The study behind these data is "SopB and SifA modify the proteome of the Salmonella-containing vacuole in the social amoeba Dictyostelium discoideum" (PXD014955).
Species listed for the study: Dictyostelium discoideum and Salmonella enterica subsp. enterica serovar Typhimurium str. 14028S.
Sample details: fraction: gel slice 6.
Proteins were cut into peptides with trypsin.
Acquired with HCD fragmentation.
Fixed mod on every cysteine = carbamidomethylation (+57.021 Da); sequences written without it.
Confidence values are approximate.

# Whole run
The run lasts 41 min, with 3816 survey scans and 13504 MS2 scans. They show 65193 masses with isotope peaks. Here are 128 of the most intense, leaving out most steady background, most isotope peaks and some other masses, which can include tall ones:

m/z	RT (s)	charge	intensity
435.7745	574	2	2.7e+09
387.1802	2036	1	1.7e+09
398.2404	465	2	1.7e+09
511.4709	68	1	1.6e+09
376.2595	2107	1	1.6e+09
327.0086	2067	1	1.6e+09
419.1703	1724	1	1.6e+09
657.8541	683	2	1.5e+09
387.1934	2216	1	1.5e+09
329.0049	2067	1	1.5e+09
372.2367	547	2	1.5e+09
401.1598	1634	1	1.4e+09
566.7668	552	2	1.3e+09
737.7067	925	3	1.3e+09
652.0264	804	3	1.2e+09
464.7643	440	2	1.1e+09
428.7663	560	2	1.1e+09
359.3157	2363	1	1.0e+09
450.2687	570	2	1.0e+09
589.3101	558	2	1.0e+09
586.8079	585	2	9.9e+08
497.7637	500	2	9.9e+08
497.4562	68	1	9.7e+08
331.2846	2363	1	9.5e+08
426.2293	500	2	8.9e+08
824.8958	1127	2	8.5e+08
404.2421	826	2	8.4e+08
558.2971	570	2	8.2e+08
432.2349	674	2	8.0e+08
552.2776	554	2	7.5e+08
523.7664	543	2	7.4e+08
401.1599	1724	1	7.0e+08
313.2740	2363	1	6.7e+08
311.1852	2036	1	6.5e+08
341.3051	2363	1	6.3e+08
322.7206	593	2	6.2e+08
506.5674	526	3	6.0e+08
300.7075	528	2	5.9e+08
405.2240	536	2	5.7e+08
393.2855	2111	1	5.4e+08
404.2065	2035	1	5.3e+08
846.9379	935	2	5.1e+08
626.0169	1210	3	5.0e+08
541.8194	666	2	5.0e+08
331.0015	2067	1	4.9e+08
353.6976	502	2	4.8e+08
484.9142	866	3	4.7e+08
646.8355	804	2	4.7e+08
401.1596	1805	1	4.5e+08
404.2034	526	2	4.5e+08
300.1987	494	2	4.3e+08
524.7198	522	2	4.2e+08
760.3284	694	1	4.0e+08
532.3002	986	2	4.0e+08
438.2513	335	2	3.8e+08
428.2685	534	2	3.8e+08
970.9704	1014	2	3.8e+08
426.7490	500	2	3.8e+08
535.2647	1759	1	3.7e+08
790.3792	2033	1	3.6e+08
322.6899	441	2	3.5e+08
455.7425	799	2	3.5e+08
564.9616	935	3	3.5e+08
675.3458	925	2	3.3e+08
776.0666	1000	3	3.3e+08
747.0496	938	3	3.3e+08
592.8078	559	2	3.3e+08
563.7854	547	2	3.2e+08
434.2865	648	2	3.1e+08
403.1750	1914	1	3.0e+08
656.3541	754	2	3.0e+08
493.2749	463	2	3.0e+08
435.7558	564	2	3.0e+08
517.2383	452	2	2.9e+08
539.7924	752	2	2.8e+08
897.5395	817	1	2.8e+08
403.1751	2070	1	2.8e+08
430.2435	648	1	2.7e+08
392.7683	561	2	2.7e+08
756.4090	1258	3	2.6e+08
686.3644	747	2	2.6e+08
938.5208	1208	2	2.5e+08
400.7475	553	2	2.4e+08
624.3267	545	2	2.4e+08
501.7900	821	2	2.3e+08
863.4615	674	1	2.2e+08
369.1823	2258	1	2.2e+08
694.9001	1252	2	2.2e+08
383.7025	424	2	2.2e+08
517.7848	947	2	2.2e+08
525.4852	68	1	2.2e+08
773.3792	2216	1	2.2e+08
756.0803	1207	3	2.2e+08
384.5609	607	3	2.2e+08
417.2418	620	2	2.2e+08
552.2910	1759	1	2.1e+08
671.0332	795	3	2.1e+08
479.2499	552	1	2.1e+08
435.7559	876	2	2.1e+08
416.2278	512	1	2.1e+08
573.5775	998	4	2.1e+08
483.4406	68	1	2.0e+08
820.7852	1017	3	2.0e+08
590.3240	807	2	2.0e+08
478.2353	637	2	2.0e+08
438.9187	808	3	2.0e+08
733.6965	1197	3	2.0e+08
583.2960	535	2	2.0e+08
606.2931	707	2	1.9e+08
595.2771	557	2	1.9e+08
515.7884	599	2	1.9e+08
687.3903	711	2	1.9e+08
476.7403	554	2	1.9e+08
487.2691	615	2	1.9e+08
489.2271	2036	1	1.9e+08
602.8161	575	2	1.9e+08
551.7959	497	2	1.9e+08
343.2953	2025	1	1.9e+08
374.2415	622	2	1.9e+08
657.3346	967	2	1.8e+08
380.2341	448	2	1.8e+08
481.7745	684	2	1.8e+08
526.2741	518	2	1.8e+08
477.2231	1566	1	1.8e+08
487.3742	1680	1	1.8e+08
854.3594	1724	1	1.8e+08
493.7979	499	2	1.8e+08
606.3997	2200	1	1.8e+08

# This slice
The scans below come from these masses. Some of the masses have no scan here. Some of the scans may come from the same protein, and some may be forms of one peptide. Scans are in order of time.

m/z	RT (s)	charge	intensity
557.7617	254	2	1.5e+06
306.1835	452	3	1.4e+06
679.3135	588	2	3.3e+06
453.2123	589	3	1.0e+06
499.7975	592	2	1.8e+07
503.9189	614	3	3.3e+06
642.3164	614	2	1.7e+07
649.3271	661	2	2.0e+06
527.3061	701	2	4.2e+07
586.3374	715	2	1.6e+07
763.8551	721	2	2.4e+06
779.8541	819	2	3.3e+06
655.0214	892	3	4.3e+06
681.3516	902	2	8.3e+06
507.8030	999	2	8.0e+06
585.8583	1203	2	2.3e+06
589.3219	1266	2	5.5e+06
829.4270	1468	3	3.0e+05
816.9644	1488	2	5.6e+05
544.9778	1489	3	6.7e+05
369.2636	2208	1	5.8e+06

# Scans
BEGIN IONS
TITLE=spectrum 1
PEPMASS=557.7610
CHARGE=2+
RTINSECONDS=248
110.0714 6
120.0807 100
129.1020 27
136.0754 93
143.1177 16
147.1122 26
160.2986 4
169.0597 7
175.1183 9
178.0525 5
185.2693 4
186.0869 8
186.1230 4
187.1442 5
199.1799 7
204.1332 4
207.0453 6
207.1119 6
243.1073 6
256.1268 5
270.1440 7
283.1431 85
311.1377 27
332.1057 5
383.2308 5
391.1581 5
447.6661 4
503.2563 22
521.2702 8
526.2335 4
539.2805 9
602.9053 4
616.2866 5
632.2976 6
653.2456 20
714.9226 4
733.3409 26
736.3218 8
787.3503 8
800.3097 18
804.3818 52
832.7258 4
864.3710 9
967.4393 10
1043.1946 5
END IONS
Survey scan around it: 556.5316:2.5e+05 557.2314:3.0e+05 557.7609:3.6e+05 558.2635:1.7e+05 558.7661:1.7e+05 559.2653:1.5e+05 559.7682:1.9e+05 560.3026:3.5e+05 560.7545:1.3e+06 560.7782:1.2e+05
Suggested sequence: FYATENNQK
Est. probability: 95%
Annotated peaks:
147.1122  y1
503.2563  y4
632.2976  y5
733.3409  y6
804.3818  y7
967.4393  y8
311.1377  b2
129.1020  y1-H2O
787.3503  y7-NH3
283.1431  a2
243.1073  int NQ
120.0807  imm. F
136.0754  imm. Y

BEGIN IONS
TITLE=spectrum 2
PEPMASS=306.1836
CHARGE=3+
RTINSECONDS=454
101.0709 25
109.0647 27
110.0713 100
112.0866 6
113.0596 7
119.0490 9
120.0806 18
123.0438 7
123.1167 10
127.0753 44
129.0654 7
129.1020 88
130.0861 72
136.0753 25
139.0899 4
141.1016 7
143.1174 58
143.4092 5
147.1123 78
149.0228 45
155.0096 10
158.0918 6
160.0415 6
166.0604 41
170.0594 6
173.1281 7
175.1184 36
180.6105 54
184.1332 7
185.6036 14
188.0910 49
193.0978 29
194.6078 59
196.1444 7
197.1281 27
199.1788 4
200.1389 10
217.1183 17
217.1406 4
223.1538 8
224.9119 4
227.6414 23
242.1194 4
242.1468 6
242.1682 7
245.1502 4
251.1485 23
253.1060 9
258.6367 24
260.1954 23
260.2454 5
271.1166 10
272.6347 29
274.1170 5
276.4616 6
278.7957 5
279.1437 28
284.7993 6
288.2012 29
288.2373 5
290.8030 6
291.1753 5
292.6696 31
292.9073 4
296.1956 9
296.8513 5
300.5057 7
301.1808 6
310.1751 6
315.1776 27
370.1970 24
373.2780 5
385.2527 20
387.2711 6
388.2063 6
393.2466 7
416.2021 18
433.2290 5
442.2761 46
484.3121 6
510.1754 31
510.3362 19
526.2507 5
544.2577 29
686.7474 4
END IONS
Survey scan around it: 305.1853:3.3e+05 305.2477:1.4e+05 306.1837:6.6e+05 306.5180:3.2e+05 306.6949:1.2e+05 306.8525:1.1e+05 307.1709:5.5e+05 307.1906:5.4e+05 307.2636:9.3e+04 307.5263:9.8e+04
Suggested sequence: [Formyl]-HLHQILK
Est. probability: 80%
Annotated peaks:
147.1123  y1
260.1954  y2
373.2780  y3
166.0604  b1
279.1437  b2
416.2021  b3
544.2577  b4
272.6347  b4++
129.1020  y1-H2O
130.0861  y1-NH3
484.3121  y4-NH3
526.2507  b4-H2O
251.1485  a2
388.2063  a3
300.5057  precursor-NH3+++
101.0709  imm. Q
110.0713  imm. H

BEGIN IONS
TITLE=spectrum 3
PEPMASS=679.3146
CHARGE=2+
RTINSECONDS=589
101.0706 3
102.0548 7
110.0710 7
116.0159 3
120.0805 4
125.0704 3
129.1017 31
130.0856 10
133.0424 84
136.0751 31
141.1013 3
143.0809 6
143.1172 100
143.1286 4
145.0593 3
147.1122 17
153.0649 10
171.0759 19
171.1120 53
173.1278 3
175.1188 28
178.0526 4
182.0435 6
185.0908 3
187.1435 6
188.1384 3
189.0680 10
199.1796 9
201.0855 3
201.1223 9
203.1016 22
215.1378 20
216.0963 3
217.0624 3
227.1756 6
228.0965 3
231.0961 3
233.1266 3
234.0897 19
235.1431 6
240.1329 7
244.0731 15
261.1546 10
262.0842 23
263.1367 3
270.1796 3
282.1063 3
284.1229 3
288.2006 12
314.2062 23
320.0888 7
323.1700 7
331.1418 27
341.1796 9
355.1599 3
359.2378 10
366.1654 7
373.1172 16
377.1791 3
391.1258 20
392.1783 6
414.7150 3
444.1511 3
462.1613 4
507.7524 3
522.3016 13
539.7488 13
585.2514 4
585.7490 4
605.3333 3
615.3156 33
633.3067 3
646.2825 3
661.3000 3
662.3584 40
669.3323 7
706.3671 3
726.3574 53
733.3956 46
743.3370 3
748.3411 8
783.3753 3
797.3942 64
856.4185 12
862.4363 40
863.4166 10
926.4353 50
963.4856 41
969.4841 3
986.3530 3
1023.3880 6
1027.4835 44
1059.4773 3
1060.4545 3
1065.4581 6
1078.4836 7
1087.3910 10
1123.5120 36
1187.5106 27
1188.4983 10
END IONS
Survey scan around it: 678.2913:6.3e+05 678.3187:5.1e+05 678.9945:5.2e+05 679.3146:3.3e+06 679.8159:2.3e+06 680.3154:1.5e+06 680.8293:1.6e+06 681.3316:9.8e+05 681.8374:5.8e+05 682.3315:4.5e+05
Suggested sequence: AVCTEAGM[Oxidation]YALR
Est. probability: 99%
Annotated peaks:
175.1188  y1
288.2006  y2
359.2378  y3
522.3016  y4
669.3323  y5
726.3574  y6
797.3942  y7
926.4353  y8
1027.4835  y9
1187.5106  y10
171.1120  b2
331.1418  b3
605.3333  y5-CH4SO
662.3584  y6-CH4SO
733.3956  y7-CH4SO
862.4363  y8-CH4SO
963.4856  y9-CH4SO
1123.5120  y10-CH4SO
585.2514  y10-H2O++
585.7490  y10-NH3++
143.1172  a2
373.1172  int CTE-H2O
391.1258  int CTE
462.1613  int CTEA
102.0548  imm. E
133.0424  imm. C(cam)
136.0751  imm. Y

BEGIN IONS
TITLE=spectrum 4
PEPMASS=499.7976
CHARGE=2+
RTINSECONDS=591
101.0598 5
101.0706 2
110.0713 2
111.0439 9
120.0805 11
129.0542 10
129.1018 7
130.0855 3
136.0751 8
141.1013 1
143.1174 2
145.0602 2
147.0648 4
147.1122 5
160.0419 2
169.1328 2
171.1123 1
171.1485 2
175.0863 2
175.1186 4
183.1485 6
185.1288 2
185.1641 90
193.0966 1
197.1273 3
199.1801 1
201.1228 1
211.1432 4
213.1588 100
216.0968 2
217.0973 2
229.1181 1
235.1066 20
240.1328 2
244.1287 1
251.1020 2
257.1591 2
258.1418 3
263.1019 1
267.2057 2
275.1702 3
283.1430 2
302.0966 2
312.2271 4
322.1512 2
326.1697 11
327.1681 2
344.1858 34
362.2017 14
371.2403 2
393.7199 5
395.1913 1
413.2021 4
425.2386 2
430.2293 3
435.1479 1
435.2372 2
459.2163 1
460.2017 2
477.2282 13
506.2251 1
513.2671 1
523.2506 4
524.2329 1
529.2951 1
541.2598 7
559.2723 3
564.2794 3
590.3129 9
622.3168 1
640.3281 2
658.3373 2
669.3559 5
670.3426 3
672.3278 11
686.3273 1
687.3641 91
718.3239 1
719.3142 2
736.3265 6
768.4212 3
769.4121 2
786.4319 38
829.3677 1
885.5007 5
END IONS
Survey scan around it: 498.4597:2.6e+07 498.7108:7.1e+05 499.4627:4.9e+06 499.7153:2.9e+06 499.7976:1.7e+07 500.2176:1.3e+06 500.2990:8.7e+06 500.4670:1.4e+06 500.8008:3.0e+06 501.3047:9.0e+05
Suggested sequence: IVVPLDSQK
Est. probability: 99%
Annotated peaks:
147.1122  y1
275.1702  y2
362.2017  y3
477.2282  y4
590.3129  y5
687.3641  y6
344.1858  y6++
786.4319  y7
393.7199  y7++
885.5007  y8
213.1588  b2
312.2271  b3
129.1018  y1-H2O
130.0855  y1-NH3
257.1591  y2-H2O
258.1418  y2-NH3
459.2163  y4-H2O
460.2017  y4-NH3
669.3559  y6-H2O
670.3426  y6-NH3
768.4212  y7-H2O
769.4121  y7-NH3
185.1641  a2
169.1328  int VP-CO
183.1485  int PL-CO
197.1273  int VP
201.1228  int LD-CO
211.1432  int PL
216.0968  int SQ
229.1181  int LD
326.1697  int PLD
413.2021  int PLDS
425.2386  int VPLD
541.2598  int PLDSQ
101.0706  imm. Q

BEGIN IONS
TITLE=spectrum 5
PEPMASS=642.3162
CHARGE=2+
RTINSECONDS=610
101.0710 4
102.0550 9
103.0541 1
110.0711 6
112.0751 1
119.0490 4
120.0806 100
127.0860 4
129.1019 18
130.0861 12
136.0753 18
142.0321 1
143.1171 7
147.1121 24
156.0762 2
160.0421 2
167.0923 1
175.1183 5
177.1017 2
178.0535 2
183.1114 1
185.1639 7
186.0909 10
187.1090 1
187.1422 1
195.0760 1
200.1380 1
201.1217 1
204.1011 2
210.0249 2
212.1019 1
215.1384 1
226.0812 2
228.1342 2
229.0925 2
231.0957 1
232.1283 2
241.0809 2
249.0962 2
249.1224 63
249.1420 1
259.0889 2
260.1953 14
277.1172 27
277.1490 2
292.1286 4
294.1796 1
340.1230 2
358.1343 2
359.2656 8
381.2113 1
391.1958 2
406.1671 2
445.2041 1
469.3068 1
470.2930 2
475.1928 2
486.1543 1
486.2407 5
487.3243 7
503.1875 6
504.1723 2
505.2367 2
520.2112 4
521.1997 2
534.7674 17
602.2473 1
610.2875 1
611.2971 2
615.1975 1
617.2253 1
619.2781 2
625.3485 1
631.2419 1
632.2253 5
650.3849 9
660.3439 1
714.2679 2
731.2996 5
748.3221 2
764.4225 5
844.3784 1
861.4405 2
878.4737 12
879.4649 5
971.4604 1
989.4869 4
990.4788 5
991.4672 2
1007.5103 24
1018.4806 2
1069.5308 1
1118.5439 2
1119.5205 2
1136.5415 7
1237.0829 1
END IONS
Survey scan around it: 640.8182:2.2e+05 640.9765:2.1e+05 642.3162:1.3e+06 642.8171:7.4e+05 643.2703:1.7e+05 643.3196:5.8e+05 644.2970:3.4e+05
Suggested sequence: FEENNYQVIK
Est. probability: 99%
Annotated peaks:
147.1121  y1
260.1953  y2
359.2656  y3
487.3243  y4
650.3849  y5
764.4225  y6
878.4737  y7
1007.5103  y8
1136.5415  y9
277.1172  b2
406.1671  b3
520.2112  b4
129.1019  y1-H2O
130.0861  y1-NH3
470.2930  y4-NH3
861.4405  y7-NH3
989.4869  y8-H2O
990.4788  y8-NH3
1118.5439  y9-H2O
617.2253  b5-NH3
1119.5205  b9-H2O
249.1224  a2
200.1380  int QV-CO
228.1342  int QV
229.0925  int NN
292.1286  int YQ
340.1230  int ENN-H2O
358.1343  int ENN
391.1958  int YQV
505.2367  int NYQV
521.1997  int ENNY
101.0710  imm. Q
102.0550  imm. E
120.0806  imm. F
136.0753  imm. Y

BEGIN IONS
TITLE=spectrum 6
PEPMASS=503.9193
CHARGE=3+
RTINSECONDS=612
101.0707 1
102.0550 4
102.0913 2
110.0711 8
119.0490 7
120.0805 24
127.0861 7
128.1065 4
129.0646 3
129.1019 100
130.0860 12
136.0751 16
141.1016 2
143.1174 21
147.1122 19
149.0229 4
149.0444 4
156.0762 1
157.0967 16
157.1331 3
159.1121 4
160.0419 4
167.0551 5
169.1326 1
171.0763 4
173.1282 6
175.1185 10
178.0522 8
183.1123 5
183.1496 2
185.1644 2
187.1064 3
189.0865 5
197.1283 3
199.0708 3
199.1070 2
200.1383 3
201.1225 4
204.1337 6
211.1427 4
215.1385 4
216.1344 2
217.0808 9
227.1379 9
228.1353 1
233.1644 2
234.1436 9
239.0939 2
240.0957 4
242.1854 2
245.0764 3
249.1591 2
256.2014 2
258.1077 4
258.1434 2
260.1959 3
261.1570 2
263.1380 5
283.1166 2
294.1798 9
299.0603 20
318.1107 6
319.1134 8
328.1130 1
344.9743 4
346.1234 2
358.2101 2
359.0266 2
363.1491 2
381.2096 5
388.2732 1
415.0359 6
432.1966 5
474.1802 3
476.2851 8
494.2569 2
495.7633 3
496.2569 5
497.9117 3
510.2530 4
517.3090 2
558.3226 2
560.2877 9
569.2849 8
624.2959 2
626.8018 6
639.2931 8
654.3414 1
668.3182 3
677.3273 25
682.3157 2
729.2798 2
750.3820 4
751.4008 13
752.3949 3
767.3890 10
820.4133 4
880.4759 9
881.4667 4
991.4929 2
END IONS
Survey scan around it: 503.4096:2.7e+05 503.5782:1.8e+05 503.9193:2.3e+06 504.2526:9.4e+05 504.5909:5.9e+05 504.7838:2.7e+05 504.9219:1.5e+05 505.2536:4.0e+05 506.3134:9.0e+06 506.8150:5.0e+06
Suggested sequence: GVTDEQLKEEFSK
Est. probability: 99%
Annotated peaks:
147.1122  y1
234.1436  y2
381.2096  y3
510.2530  y4
639.2931  y5
767.3890  y6
880.4759  y7
569.2849  y9++
626.8018  y10++
677.3273  y11++
157.0967  b2
258.1434  b3
682.3157  b12++
130.0860  y1-NH3
216.1344  y2-H2O
991.4929  y8-NH3
495.7633  y8-H2O++
496.2569  y8-NH3++
560.2877  y9-H2O++
668.3182  y11-H2O++
129.1019  a2
497.9117  precursor-H2O+++
173.1282  int VT-CO
183.1123  int VT-H2O
189.0865  int TD-CO
199.0708  int TD-H2O
201.1225  int VT
217.0808  int TD
240.0957  int EQ-H2O
242.1854  int LK
245.0764  int DE
258.1077  int EQ
328.1130  int TDE-H2O
346.1234  int TDE
474.1802  int TDEQ
101.0707  imm. Q
102.0550  imm. E
120.0805  imm. F

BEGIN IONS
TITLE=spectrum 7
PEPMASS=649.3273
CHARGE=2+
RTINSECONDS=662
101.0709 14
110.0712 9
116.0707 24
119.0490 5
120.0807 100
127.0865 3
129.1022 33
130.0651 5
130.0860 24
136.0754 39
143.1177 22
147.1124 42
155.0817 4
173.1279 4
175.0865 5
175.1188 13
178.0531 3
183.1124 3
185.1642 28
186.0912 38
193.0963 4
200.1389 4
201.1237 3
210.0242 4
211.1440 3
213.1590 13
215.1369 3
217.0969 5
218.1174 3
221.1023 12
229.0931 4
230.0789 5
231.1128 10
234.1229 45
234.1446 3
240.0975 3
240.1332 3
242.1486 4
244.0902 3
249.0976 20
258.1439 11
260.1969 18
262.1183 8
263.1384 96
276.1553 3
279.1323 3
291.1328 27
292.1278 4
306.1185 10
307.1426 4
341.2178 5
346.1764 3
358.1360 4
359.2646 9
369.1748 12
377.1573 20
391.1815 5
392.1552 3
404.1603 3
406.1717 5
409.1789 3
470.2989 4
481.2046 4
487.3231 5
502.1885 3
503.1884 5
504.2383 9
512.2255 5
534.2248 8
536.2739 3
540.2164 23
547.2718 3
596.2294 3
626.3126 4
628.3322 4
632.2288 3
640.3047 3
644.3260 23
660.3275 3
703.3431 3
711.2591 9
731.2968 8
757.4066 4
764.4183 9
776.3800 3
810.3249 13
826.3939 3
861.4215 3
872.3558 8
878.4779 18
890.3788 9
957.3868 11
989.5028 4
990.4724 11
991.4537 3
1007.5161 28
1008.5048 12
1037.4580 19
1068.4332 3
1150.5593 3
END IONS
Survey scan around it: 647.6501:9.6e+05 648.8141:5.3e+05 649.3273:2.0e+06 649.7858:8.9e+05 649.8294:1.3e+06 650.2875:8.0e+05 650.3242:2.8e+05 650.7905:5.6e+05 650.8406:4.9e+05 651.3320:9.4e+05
Against scan 5, the neutral mass is about 14.02 Da heavier. Recurring here: that scan's y1, y2, y3, y4, y6, y7 and y8. Shifted by that mass: scan 5's b2 to 291.1328, b4 to 534.2248, y9 to 1150.5593.
Suggested sequence: FE[Methyl]ENNYQVIK
Est. probability: 90%
Annotated peaks:
147.1124  y1
260.1969  y2
359.2646  y3
487.3231  y4
764.4183  y6
878.4779  y7
1007.5161  y8
1150.5593  y9
291.1328  b2
534.2248  b4
129.1022  y1-H2O
130.0860  y1-NH3
470.2989  y4-NH3
989.5028  y8-H2O
263.1384  a2
341.2178  int QVI
358.1360  int ENN
392.1552  int NNY
406.1717  int NYQ
101.0709  imm. Q
120.0807  imm. F
136.0754  imm. Y

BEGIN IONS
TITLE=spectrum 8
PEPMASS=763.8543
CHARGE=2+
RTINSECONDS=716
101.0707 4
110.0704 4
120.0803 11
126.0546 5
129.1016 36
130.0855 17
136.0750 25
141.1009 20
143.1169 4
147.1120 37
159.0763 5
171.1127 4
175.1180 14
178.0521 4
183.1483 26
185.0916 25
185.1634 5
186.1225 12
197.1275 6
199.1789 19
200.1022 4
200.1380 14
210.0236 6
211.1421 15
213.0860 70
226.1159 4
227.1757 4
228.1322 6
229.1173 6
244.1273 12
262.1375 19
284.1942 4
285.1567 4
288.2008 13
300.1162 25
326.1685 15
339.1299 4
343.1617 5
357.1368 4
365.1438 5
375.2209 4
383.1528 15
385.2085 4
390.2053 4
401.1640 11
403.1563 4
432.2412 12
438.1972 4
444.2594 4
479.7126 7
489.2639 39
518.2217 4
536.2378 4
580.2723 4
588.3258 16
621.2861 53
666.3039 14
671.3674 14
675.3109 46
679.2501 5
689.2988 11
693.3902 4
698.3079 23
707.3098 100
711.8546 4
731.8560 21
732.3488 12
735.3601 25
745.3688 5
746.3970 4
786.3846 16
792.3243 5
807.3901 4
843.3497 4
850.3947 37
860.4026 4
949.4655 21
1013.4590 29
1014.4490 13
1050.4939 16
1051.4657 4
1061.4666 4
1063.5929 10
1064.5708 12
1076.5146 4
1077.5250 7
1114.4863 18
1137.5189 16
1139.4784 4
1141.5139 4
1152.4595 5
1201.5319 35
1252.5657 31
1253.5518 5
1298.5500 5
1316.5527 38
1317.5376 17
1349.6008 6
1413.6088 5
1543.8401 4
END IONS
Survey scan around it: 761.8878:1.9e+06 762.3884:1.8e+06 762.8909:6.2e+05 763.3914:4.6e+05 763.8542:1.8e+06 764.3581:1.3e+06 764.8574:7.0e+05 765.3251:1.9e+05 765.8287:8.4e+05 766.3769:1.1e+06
Suggested sequence: IPDSTYDM[Oxidation]VGGLDK
Est. probability: 99%
Annotated peaks:
147.1120  y1
262.1375  y2
375.2209  y3
432.2412  y4
489.2639  y5
588.3258  y6
735.3601  y7
850.3947  y8
1013.4590  y9
1114.4863  y10
1201.5319  y11
1316.5527  y12
1413.6088  y13
707.3098  y13++
211.1421  b2
326.1685  b3
792.3243  b7
129.1016  y1-H2O
130.0855  y1-NH3
244.1273  y2-H2O
671.3674  y7-CH4SO
1252.5657  y12-CH4SO
1298.5500  y12-H2O
675.3109  y13-CH4SO++
698.3079  y13-H2O++
183.1483  a2
731.8560  precursor-CH4SO++
143.1169  int GL-CO
171.1127  int GL
185.0916  int PD-CO
213.0860  int PD
228.1322  int GGL
229.1173  int LD
300.1162  int PDS
401.1640  int PDST
679.2501  int PDSTYD
136.0750  imm. Y

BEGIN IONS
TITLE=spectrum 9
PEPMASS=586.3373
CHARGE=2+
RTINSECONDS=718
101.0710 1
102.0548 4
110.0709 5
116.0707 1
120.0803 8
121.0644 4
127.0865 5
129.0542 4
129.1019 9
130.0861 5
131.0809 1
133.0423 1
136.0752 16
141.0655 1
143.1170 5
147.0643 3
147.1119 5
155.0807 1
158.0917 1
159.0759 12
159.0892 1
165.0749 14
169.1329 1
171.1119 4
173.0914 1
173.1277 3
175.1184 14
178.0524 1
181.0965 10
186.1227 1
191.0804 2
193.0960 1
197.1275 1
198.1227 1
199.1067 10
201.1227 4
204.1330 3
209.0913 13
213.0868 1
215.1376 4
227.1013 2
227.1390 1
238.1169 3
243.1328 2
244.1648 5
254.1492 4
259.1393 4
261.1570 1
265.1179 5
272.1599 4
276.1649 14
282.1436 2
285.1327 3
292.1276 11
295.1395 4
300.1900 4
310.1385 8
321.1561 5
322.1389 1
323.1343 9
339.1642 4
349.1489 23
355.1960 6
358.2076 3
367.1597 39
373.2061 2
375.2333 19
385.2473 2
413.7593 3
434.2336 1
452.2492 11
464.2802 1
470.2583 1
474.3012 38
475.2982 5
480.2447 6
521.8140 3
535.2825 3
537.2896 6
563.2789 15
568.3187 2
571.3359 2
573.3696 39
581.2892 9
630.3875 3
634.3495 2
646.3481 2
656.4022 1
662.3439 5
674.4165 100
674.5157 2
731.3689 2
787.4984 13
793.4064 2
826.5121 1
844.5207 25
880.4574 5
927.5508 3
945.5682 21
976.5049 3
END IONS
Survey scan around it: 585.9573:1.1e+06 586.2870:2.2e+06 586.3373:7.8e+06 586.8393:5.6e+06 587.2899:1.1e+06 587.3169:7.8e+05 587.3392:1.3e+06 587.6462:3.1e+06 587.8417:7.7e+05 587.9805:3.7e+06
Suggested sequence: EPTGLTVVVTR
Est. probability: 99%
Annotated peaks:
175.1184  y1
276.1649  y2
375.2333  y3
474.3012  y4
573.3696  y5
674.4165  y6
787.4984  y7
844.5207  y8
945.5682  y9
521.8140  y10++
227.1013  b2
158.0917  y1-NH3
259.1393  y2-NH3
358.2076  y3-NH3
656.4022  y6-H2O
385.2473  y7-H2O++
826.5121  y8-H2O
413.7593  y8-H2O++
927.5508  y9-H2O
464.2802  y9-H2O++
209.0913  b2-H2O
310.1385  b3-H2O
367.1597  b4-H2O
480.2447  b5-H2O
581.2892  b6-H2O
102.0548  a1
199.1067  a2
131.0809  int TG-CO
141.0655  int TG-H2O
143.1170  int GL-CO
159.0759  int TG
171.1119  int GL
173.1277  int TV-CO
197.1275  int LT-H2O
201.1227  int TV
215.1376  int LT
254.1492  int TGL-H2O
272.1599  int TGL
300.1900  int TVV
373.2061  int TGLT
470.2583  int PTGLT

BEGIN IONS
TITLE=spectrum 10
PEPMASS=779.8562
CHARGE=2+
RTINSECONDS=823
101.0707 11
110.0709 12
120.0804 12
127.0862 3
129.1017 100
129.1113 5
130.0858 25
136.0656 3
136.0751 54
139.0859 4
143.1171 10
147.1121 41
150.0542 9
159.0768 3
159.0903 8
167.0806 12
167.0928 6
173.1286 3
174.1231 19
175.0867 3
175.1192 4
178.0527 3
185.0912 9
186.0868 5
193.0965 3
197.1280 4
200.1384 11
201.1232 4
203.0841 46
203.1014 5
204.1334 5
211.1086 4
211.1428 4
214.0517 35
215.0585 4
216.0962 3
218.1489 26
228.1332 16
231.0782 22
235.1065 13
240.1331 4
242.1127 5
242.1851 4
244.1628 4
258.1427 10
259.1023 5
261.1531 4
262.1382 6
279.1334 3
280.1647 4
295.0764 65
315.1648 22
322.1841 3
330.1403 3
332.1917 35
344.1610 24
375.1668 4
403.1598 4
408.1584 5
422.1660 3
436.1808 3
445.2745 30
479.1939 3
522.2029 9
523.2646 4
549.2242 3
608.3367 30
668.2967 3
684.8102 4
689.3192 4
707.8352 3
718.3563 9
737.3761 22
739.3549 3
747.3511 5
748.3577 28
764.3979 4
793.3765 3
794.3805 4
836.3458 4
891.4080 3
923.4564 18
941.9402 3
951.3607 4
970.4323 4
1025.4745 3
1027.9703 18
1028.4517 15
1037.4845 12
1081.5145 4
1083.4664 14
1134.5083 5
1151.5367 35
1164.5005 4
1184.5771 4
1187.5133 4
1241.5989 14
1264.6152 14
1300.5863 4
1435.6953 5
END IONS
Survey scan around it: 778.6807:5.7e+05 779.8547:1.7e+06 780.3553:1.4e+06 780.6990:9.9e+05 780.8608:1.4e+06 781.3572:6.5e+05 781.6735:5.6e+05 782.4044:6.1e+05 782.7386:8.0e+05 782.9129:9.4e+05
Suggested sequence: M[Oxidation]M[Oxidation]LNNWEYLNAK
Est. probability: 99%
Annotated peaks:
147.1121  y1
218.1489  y2
332.1917  y3
445.2745  y4
608.3367  y5
737.3761  y6
923.4564  y7
1037.4845  y8
1151.5367  y9
1264.6152  y10
295.0764  b2
408.1584  b3
522.2029  b4
951.3607  b7
129.1017  y1-H2O
130.0858  y1-NH3
200.1384  y2-H2O
201.1232  y2-NH3
315.1648  y3-NH3
1134.5083  y9-NH3
231.0782  b2-CH4SO
344.1610  b3-CH4SO
186.0868  int NA
228.1332  int LN
375.1668  int M[Oxidation]LN
136.0751  imm. Y
159.0903  imm. W

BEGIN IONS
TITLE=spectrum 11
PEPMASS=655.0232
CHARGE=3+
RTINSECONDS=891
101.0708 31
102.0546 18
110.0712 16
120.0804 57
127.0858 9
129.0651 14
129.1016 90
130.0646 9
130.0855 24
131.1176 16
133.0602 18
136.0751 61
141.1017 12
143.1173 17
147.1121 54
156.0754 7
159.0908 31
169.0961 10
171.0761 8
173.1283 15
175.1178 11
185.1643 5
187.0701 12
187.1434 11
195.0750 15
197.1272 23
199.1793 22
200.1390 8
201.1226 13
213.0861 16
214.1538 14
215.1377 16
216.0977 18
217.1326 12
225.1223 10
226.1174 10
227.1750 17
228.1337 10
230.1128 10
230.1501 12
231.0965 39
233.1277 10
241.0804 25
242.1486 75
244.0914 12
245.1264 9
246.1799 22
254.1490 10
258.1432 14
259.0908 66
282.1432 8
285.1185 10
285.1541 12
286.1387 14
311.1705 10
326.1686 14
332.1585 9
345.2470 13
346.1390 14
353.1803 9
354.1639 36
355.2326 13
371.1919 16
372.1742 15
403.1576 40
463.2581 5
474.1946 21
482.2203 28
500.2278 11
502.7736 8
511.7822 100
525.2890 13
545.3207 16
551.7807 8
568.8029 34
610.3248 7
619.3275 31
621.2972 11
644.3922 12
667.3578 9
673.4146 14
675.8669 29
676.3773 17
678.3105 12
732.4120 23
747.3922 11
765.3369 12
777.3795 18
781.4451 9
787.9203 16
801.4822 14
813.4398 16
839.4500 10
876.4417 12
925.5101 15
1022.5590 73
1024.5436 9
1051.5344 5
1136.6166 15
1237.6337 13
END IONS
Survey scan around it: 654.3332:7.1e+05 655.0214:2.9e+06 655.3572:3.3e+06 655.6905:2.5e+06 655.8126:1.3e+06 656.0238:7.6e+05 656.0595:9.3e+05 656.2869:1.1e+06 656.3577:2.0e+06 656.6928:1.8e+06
Suggested sequence: EELQLLTNPGSHVAEVVK
Est. probability: 99%
Annotated peaks:
147.1121  y1
246.1799  y2
345.2470  y3
173.1283  y3++
545.3207  y5
644.3922  y6
781.4451  y7
925.5101  y9
463.2581  y9++
1022.5590  y10
511.7822  y10++
1136.6166  y11
568.8029  y11++
1237.6337  y12
619.3275  y12++
675.8669  y13++
732.4120  y14++
259.0908  b2
372.1742  b3
500.2278  b4
129.1016  y1-H2O
130.0855  y1-NH3
502.7736  y10-H2O++
610.3248  y12-H2O++
667.3578  y13-NH3++
787.9203  y15-NH3++
241.0804  b2-H2O
354.1639  b3-H2O
482.2203  b4-H2O
102.0546  a1
231.0965  a2
187.1434  int LT-CO
197.1272  int LT-H2O
199.1793  int LL-CO
214.1538  int LQ-CO
215.1377  int LT
216.0977  int TN
227.1750  int LL
242.1486  int LQ
353.1803  int ELQ-H2O
355.2326  int LQL
371.1919  int ELQ
101.0708  imm. Q
110.0712  imm. H

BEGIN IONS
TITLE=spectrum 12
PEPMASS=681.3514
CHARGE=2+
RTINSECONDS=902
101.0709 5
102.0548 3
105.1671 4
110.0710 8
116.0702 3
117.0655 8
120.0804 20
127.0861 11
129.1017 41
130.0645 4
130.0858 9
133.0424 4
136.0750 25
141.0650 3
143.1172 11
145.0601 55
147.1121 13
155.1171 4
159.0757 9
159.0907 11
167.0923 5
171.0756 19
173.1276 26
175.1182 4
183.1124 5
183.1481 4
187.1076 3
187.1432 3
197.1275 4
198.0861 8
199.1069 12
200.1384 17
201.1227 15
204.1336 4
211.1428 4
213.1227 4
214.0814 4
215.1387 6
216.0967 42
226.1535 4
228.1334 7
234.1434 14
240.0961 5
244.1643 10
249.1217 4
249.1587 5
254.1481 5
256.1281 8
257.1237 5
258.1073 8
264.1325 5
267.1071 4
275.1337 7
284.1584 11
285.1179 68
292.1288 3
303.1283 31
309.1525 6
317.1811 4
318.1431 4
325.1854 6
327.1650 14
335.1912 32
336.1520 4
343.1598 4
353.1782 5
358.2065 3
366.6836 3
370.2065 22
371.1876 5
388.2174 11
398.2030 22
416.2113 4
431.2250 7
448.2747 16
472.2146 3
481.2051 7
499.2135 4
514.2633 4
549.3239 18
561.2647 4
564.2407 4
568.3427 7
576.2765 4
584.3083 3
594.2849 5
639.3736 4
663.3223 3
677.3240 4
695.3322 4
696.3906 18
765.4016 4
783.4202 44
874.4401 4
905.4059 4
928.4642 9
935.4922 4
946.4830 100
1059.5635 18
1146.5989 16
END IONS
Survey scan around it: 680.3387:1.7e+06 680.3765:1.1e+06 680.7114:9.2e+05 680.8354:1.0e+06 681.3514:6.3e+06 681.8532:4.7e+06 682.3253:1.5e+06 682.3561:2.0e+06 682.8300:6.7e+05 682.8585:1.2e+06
Suggested sequence: SGASIYSFTLTSK
Est. probability: 99%
Annotated peaks:
147.1121  y1
234.1434  y2
335.1912  y3
448.2747  y4
549.3239  y5
696.3906  y6
783.4202  y7
946.4830  y8
1059.5635  y9
1146.5989  y10
145.0601  b2
216.0967  b3
303.1283  b4
416.2113  b5
129.1017  y1-H2O
130.0858  y1-NH3
317.1811  y3-H2O
928.4642  y8-H2O
198.0861  b3-H2O
285.1179  b4-H2O
398.2030  b5-H2O
561.2647  b6-H2O
117.0655  a2
275.1337  a4
388.2174  a5
141.0650  int AS-H2O
159.0757  int AS
173.1276  int SI-CO
183.1124  int SI-H2O
187.1432  int TL-CO
197.1275  int TL-H2O
201.1227  int SI
215.1387  int TL
249.1217  int FT
318.1431  int SFT-H2O
336.1520  int SFT
499.2135  int YSFT
120.0804  imm. F
136.0750  imm. Y

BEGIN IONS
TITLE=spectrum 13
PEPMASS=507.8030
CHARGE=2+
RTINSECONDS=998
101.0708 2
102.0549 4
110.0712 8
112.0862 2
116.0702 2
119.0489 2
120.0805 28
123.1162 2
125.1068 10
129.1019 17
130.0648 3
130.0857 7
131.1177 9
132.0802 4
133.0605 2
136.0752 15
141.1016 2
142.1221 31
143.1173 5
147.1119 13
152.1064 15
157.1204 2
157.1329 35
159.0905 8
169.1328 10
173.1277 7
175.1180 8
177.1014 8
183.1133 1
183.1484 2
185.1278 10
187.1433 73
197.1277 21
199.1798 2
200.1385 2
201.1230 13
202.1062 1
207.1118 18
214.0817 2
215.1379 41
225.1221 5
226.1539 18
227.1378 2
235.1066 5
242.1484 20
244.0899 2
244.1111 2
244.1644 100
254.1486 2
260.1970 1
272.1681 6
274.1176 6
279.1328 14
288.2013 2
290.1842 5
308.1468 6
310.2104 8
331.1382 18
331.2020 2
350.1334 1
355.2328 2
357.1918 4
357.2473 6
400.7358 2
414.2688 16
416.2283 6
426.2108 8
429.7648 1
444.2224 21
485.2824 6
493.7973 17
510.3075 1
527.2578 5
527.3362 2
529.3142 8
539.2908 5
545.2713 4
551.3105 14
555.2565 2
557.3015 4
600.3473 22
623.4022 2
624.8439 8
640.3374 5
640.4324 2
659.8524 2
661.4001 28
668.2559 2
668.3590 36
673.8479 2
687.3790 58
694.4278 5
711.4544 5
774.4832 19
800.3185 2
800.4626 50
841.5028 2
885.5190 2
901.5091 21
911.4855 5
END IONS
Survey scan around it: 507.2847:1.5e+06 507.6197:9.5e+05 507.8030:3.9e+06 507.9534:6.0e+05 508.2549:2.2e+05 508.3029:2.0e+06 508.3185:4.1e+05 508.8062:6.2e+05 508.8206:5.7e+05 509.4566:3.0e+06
Suggested sequence: LTISWGLPK
Est. probability: 99%
Annotated peaks:
147.1119  y1
244.1644  y2
357.2473  y3
414.2688  y4
600.3473  y5
687.3790  y6
800.4626  y7
400.7358  y7++
901.5091  y8
215.1379  b2
129.1019  y1-H2O
130.0857  y1-NH3
226.1539  y2-H2O
227.1378  y2-NH3
197.1277  b2-H2O
310.2104  b3-H2O
640.3374  b6-H2O
187.1433  a2
173.1277  int IS-CO
183.1133  int IS-H2O
201.1230  int IS
274.1176  int SW
331.1382  int SWG
357.1918  int WGL
444.2224  int ISWG
159.0905  imm. W

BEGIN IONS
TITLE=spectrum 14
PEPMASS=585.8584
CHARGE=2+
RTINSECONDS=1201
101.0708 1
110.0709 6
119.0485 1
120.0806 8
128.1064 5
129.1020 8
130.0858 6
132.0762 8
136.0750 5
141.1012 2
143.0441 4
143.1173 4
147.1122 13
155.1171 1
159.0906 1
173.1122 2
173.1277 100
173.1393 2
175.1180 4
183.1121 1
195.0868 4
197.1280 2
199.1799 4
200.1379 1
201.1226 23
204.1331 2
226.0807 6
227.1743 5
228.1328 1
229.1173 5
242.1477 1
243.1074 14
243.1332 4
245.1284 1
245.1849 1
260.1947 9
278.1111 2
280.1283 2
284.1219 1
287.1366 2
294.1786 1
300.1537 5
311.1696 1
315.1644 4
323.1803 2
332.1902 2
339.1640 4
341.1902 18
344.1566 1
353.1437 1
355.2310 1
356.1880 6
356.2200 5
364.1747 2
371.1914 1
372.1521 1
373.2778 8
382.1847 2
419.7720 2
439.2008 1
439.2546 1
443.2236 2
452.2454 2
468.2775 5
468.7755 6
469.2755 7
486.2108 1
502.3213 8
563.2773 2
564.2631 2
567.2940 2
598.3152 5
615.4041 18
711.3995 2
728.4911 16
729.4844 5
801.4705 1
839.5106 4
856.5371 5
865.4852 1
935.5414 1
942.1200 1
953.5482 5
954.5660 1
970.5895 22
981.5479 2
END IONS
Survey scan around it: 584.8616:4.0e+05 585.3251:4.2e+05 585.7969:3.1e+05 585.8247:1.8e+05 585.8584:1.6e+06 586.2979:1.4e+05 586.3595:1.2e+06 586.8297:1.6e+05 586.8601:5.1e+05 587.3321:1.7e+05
Suggested sequence: SINQLLEILK
Est. probability: 99%
Annotated peaks:
147.1122  y1
260.1947  y2
373.2778  y3
502.3213  y4
615.4041  y5
728.4911  y6
970.5895  y8
201.1226  b2
315.1644  b3
443.2236  b4
129.1020  y1-H2O
130.0858  y1-NH3
419.7720  y7-H2O++
183.1121  b2-H2O
173.1277  a2
199.1799  int LL-CO
200.1379  int IN-CO
227.1743  int LL
228.1328  int IN
242.1477  int QL
243.1074  int NQ
243.1332  int LE
355.2310  int QLL
469.2755  int INQL
101.0708  imm. Q

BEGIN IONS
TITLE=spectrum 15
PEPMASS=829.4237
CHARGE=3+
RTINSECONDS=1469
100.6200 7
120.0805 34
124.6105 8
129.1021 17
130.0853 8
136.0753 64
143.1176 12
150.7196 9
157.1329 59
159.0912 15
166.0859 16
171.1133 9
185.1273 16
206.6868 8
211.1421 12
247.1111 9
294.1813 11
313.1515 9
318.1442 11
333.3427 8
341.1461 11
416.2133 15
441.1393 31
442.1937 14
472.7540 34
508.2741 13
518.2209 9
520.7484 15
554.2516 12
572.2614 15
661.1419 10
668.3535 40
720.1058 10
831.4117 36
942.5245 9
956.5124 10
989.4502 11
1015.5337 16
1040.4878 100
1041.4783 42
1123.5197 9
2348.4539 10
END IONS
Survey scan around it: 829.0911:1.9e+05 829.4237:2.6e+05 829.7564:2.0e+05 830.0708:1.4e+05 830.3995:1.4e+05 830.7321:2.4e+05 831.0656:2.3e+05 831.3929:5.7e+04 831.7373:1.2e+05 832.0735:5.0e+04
Suggested sequence: ALPENTIIYIAVM[Oxidation]PLEEYDFK isolated at M+1
Est. probability: 90%
Annotated peaks:
294.1813  y2
572.2614  y4
1040.4878  y8
520.7484  y8++
185.1273  b2
1015.5337  b9
129.1021  y1-H2O
130.0853  y1-NH3
554.2516  y4-H2O
1123.5197  y9-CH4SO
157.1329  a2
143.1176  int AV-CO
171.1133  int AV
211.1421  int LP
247.1111  int VM[Oxidation]
318.1442  int AVM[Oxidation]
341.1461  int PEN
442.1937  int PENT
668.3535  int PENTII
120.0805  imm. F
136.0753  imm. Y

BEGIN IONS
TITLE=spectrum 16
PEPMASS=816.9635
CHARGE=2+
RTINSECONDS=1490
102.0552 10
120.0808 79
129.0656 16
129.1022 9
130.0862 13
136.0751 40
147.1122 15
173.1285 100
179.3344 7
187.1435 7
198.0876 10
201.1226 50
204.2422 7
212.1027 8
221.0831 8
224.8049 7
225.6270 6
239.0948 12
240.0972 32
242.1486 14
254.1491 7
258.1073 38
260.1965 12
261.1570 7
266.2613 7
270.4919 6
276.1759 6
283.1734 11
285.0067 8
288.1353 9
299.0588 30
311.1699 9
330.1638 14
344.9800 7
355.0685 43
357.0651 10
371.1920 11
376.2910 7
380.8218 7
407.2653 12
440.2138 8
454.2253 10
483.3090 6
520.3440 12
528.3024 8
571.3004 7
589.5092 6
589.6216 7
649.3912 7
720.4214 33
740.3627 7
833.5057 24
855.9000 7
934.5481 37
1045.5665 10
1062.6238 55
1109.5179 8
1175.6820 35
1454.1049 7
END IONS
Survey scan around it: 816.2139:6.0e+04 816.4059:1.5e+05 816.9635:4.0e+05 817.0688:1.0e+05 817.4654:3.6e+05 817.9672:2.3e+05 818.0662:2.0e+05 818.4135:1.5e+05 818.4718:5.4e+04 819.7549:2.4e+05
Suggested sequence: SIEQLQTIAELFIK
Est. probability: 99%
Annotated peaks:
147.1122  y1
260.1965  y2
407.2653  y3
520.3440  y4
649.3912  y5
720.4214  y6
833.5057  y7
934.5481  y8
1062.6238  y9
1175.6820  y10
201.1226  b2
330.1638  b3
571.3004  b5
129.1022  y1-H2O
130.0862  y1-NH3
1045.5665  y9-NH3
440.2138  b4-H2O
173.1285  a2
240.0972  int EQ-H2O
242.1486  int QL
258.1073  int EQ
261.1570  int LF
371.1920  int IEQ
102.0552  imm. E
120.0808  imm. F

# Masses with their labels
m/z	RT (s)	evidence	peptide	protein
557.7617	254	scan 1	FYATENNQK	Uncharacterized protein (Q54P96)
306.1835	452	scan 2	[Formyl]-HLHQILK (uncertain)	vatH, if the peptide is right
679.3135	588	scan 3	AVCTEAGM[Oxidation]YALR	psmC5
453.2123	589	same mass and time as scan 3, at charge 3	AVCTEAGM[Oxidation]YALR	psmC5
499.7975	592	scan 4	IVVPLDSQK	RNA-binding region RNP-1 domain-containing protein (B0G128)
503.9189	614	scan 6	GVTDEQLKEEFSK	RNA-binding region RNP-1 domain-containing protein (B0G128)
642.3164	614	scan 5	FEENNYQVIK	vatH
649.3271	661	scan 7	FE[Methyl]ENNYQVIK	vatH
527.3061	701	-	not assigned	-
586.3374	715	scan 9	EPTGLTVVVTR	Uncharacterized protein (Q54P96)
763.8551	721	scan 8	IPDSTYDM[Oxidation]VGGLDK	psmC5
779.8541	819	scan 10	M[Oxidation]M[Oxidation]LNNWEYLNAK	vatH
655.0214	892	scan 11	EELQLLTNPGSHVAEVVK	psmC5
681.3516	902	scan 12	SGASIYSFTLTSK	Uncharacterized protein (Q54P96)
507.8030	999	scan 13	LTISWGLPK	RNA-binding region RNP-1 domain-containing protein (B0G128)
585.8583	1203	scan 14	SINQLLEILK	Thioredoxin domain-containing protein (Q54IQ1)
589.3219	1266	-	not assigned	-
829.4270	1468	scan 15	ALPENTIIYIAVM[Oxidation]PLEEYDFK isolated at M+1	Uncharacterized protein (Q54P96)
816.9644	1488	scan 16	SIEQLQTIAELFIK	Thioredoxin domain-containing protein (Q54IQ1)
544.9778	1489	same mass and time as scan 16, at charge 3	SIEQLQTIAELFIK	Thioredoxin domain-containing protein (Q54IQ1)
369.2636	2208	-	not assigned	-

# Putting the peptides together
- Scans 1, 9, 12 and 15: 4 peptides of Uncharacterized protein (DDB_G0284691, Q54P96). These scans cover residues 44-56, 104-124, 205-213 and 233-243 of its 288 residues.
- Scans 3, 8 and 11: 3 peptides of 26S proteasome regulatory subunit 8 (psmC5, P34124). These scans cover residues 57-74, 139-152 and 358-369 of its 403 residues.
- Scans 4, 6 and 13: 3 peptides of RNA-binding region RNP-1 domain-containing protein (DDB_G0279539, B0G128). These scans cover residues 20-32, 207-215 and 249-257 of its 373 residues.
- Scans 5, 7 and 10: 2 peptides of V-type proton ATPase subunit H (vatH, Q8MML6). These scans cover residues 358-367 and 434-445 of its 445 residues. Scan 2 may belong here too.
- Scans 14 and 16: 2 peptides of Thioredoxin domain-containing protein (DDB_G0288595, Q54IQ1). These scans cover residues 213-226 and 349-358 of its 407 residues.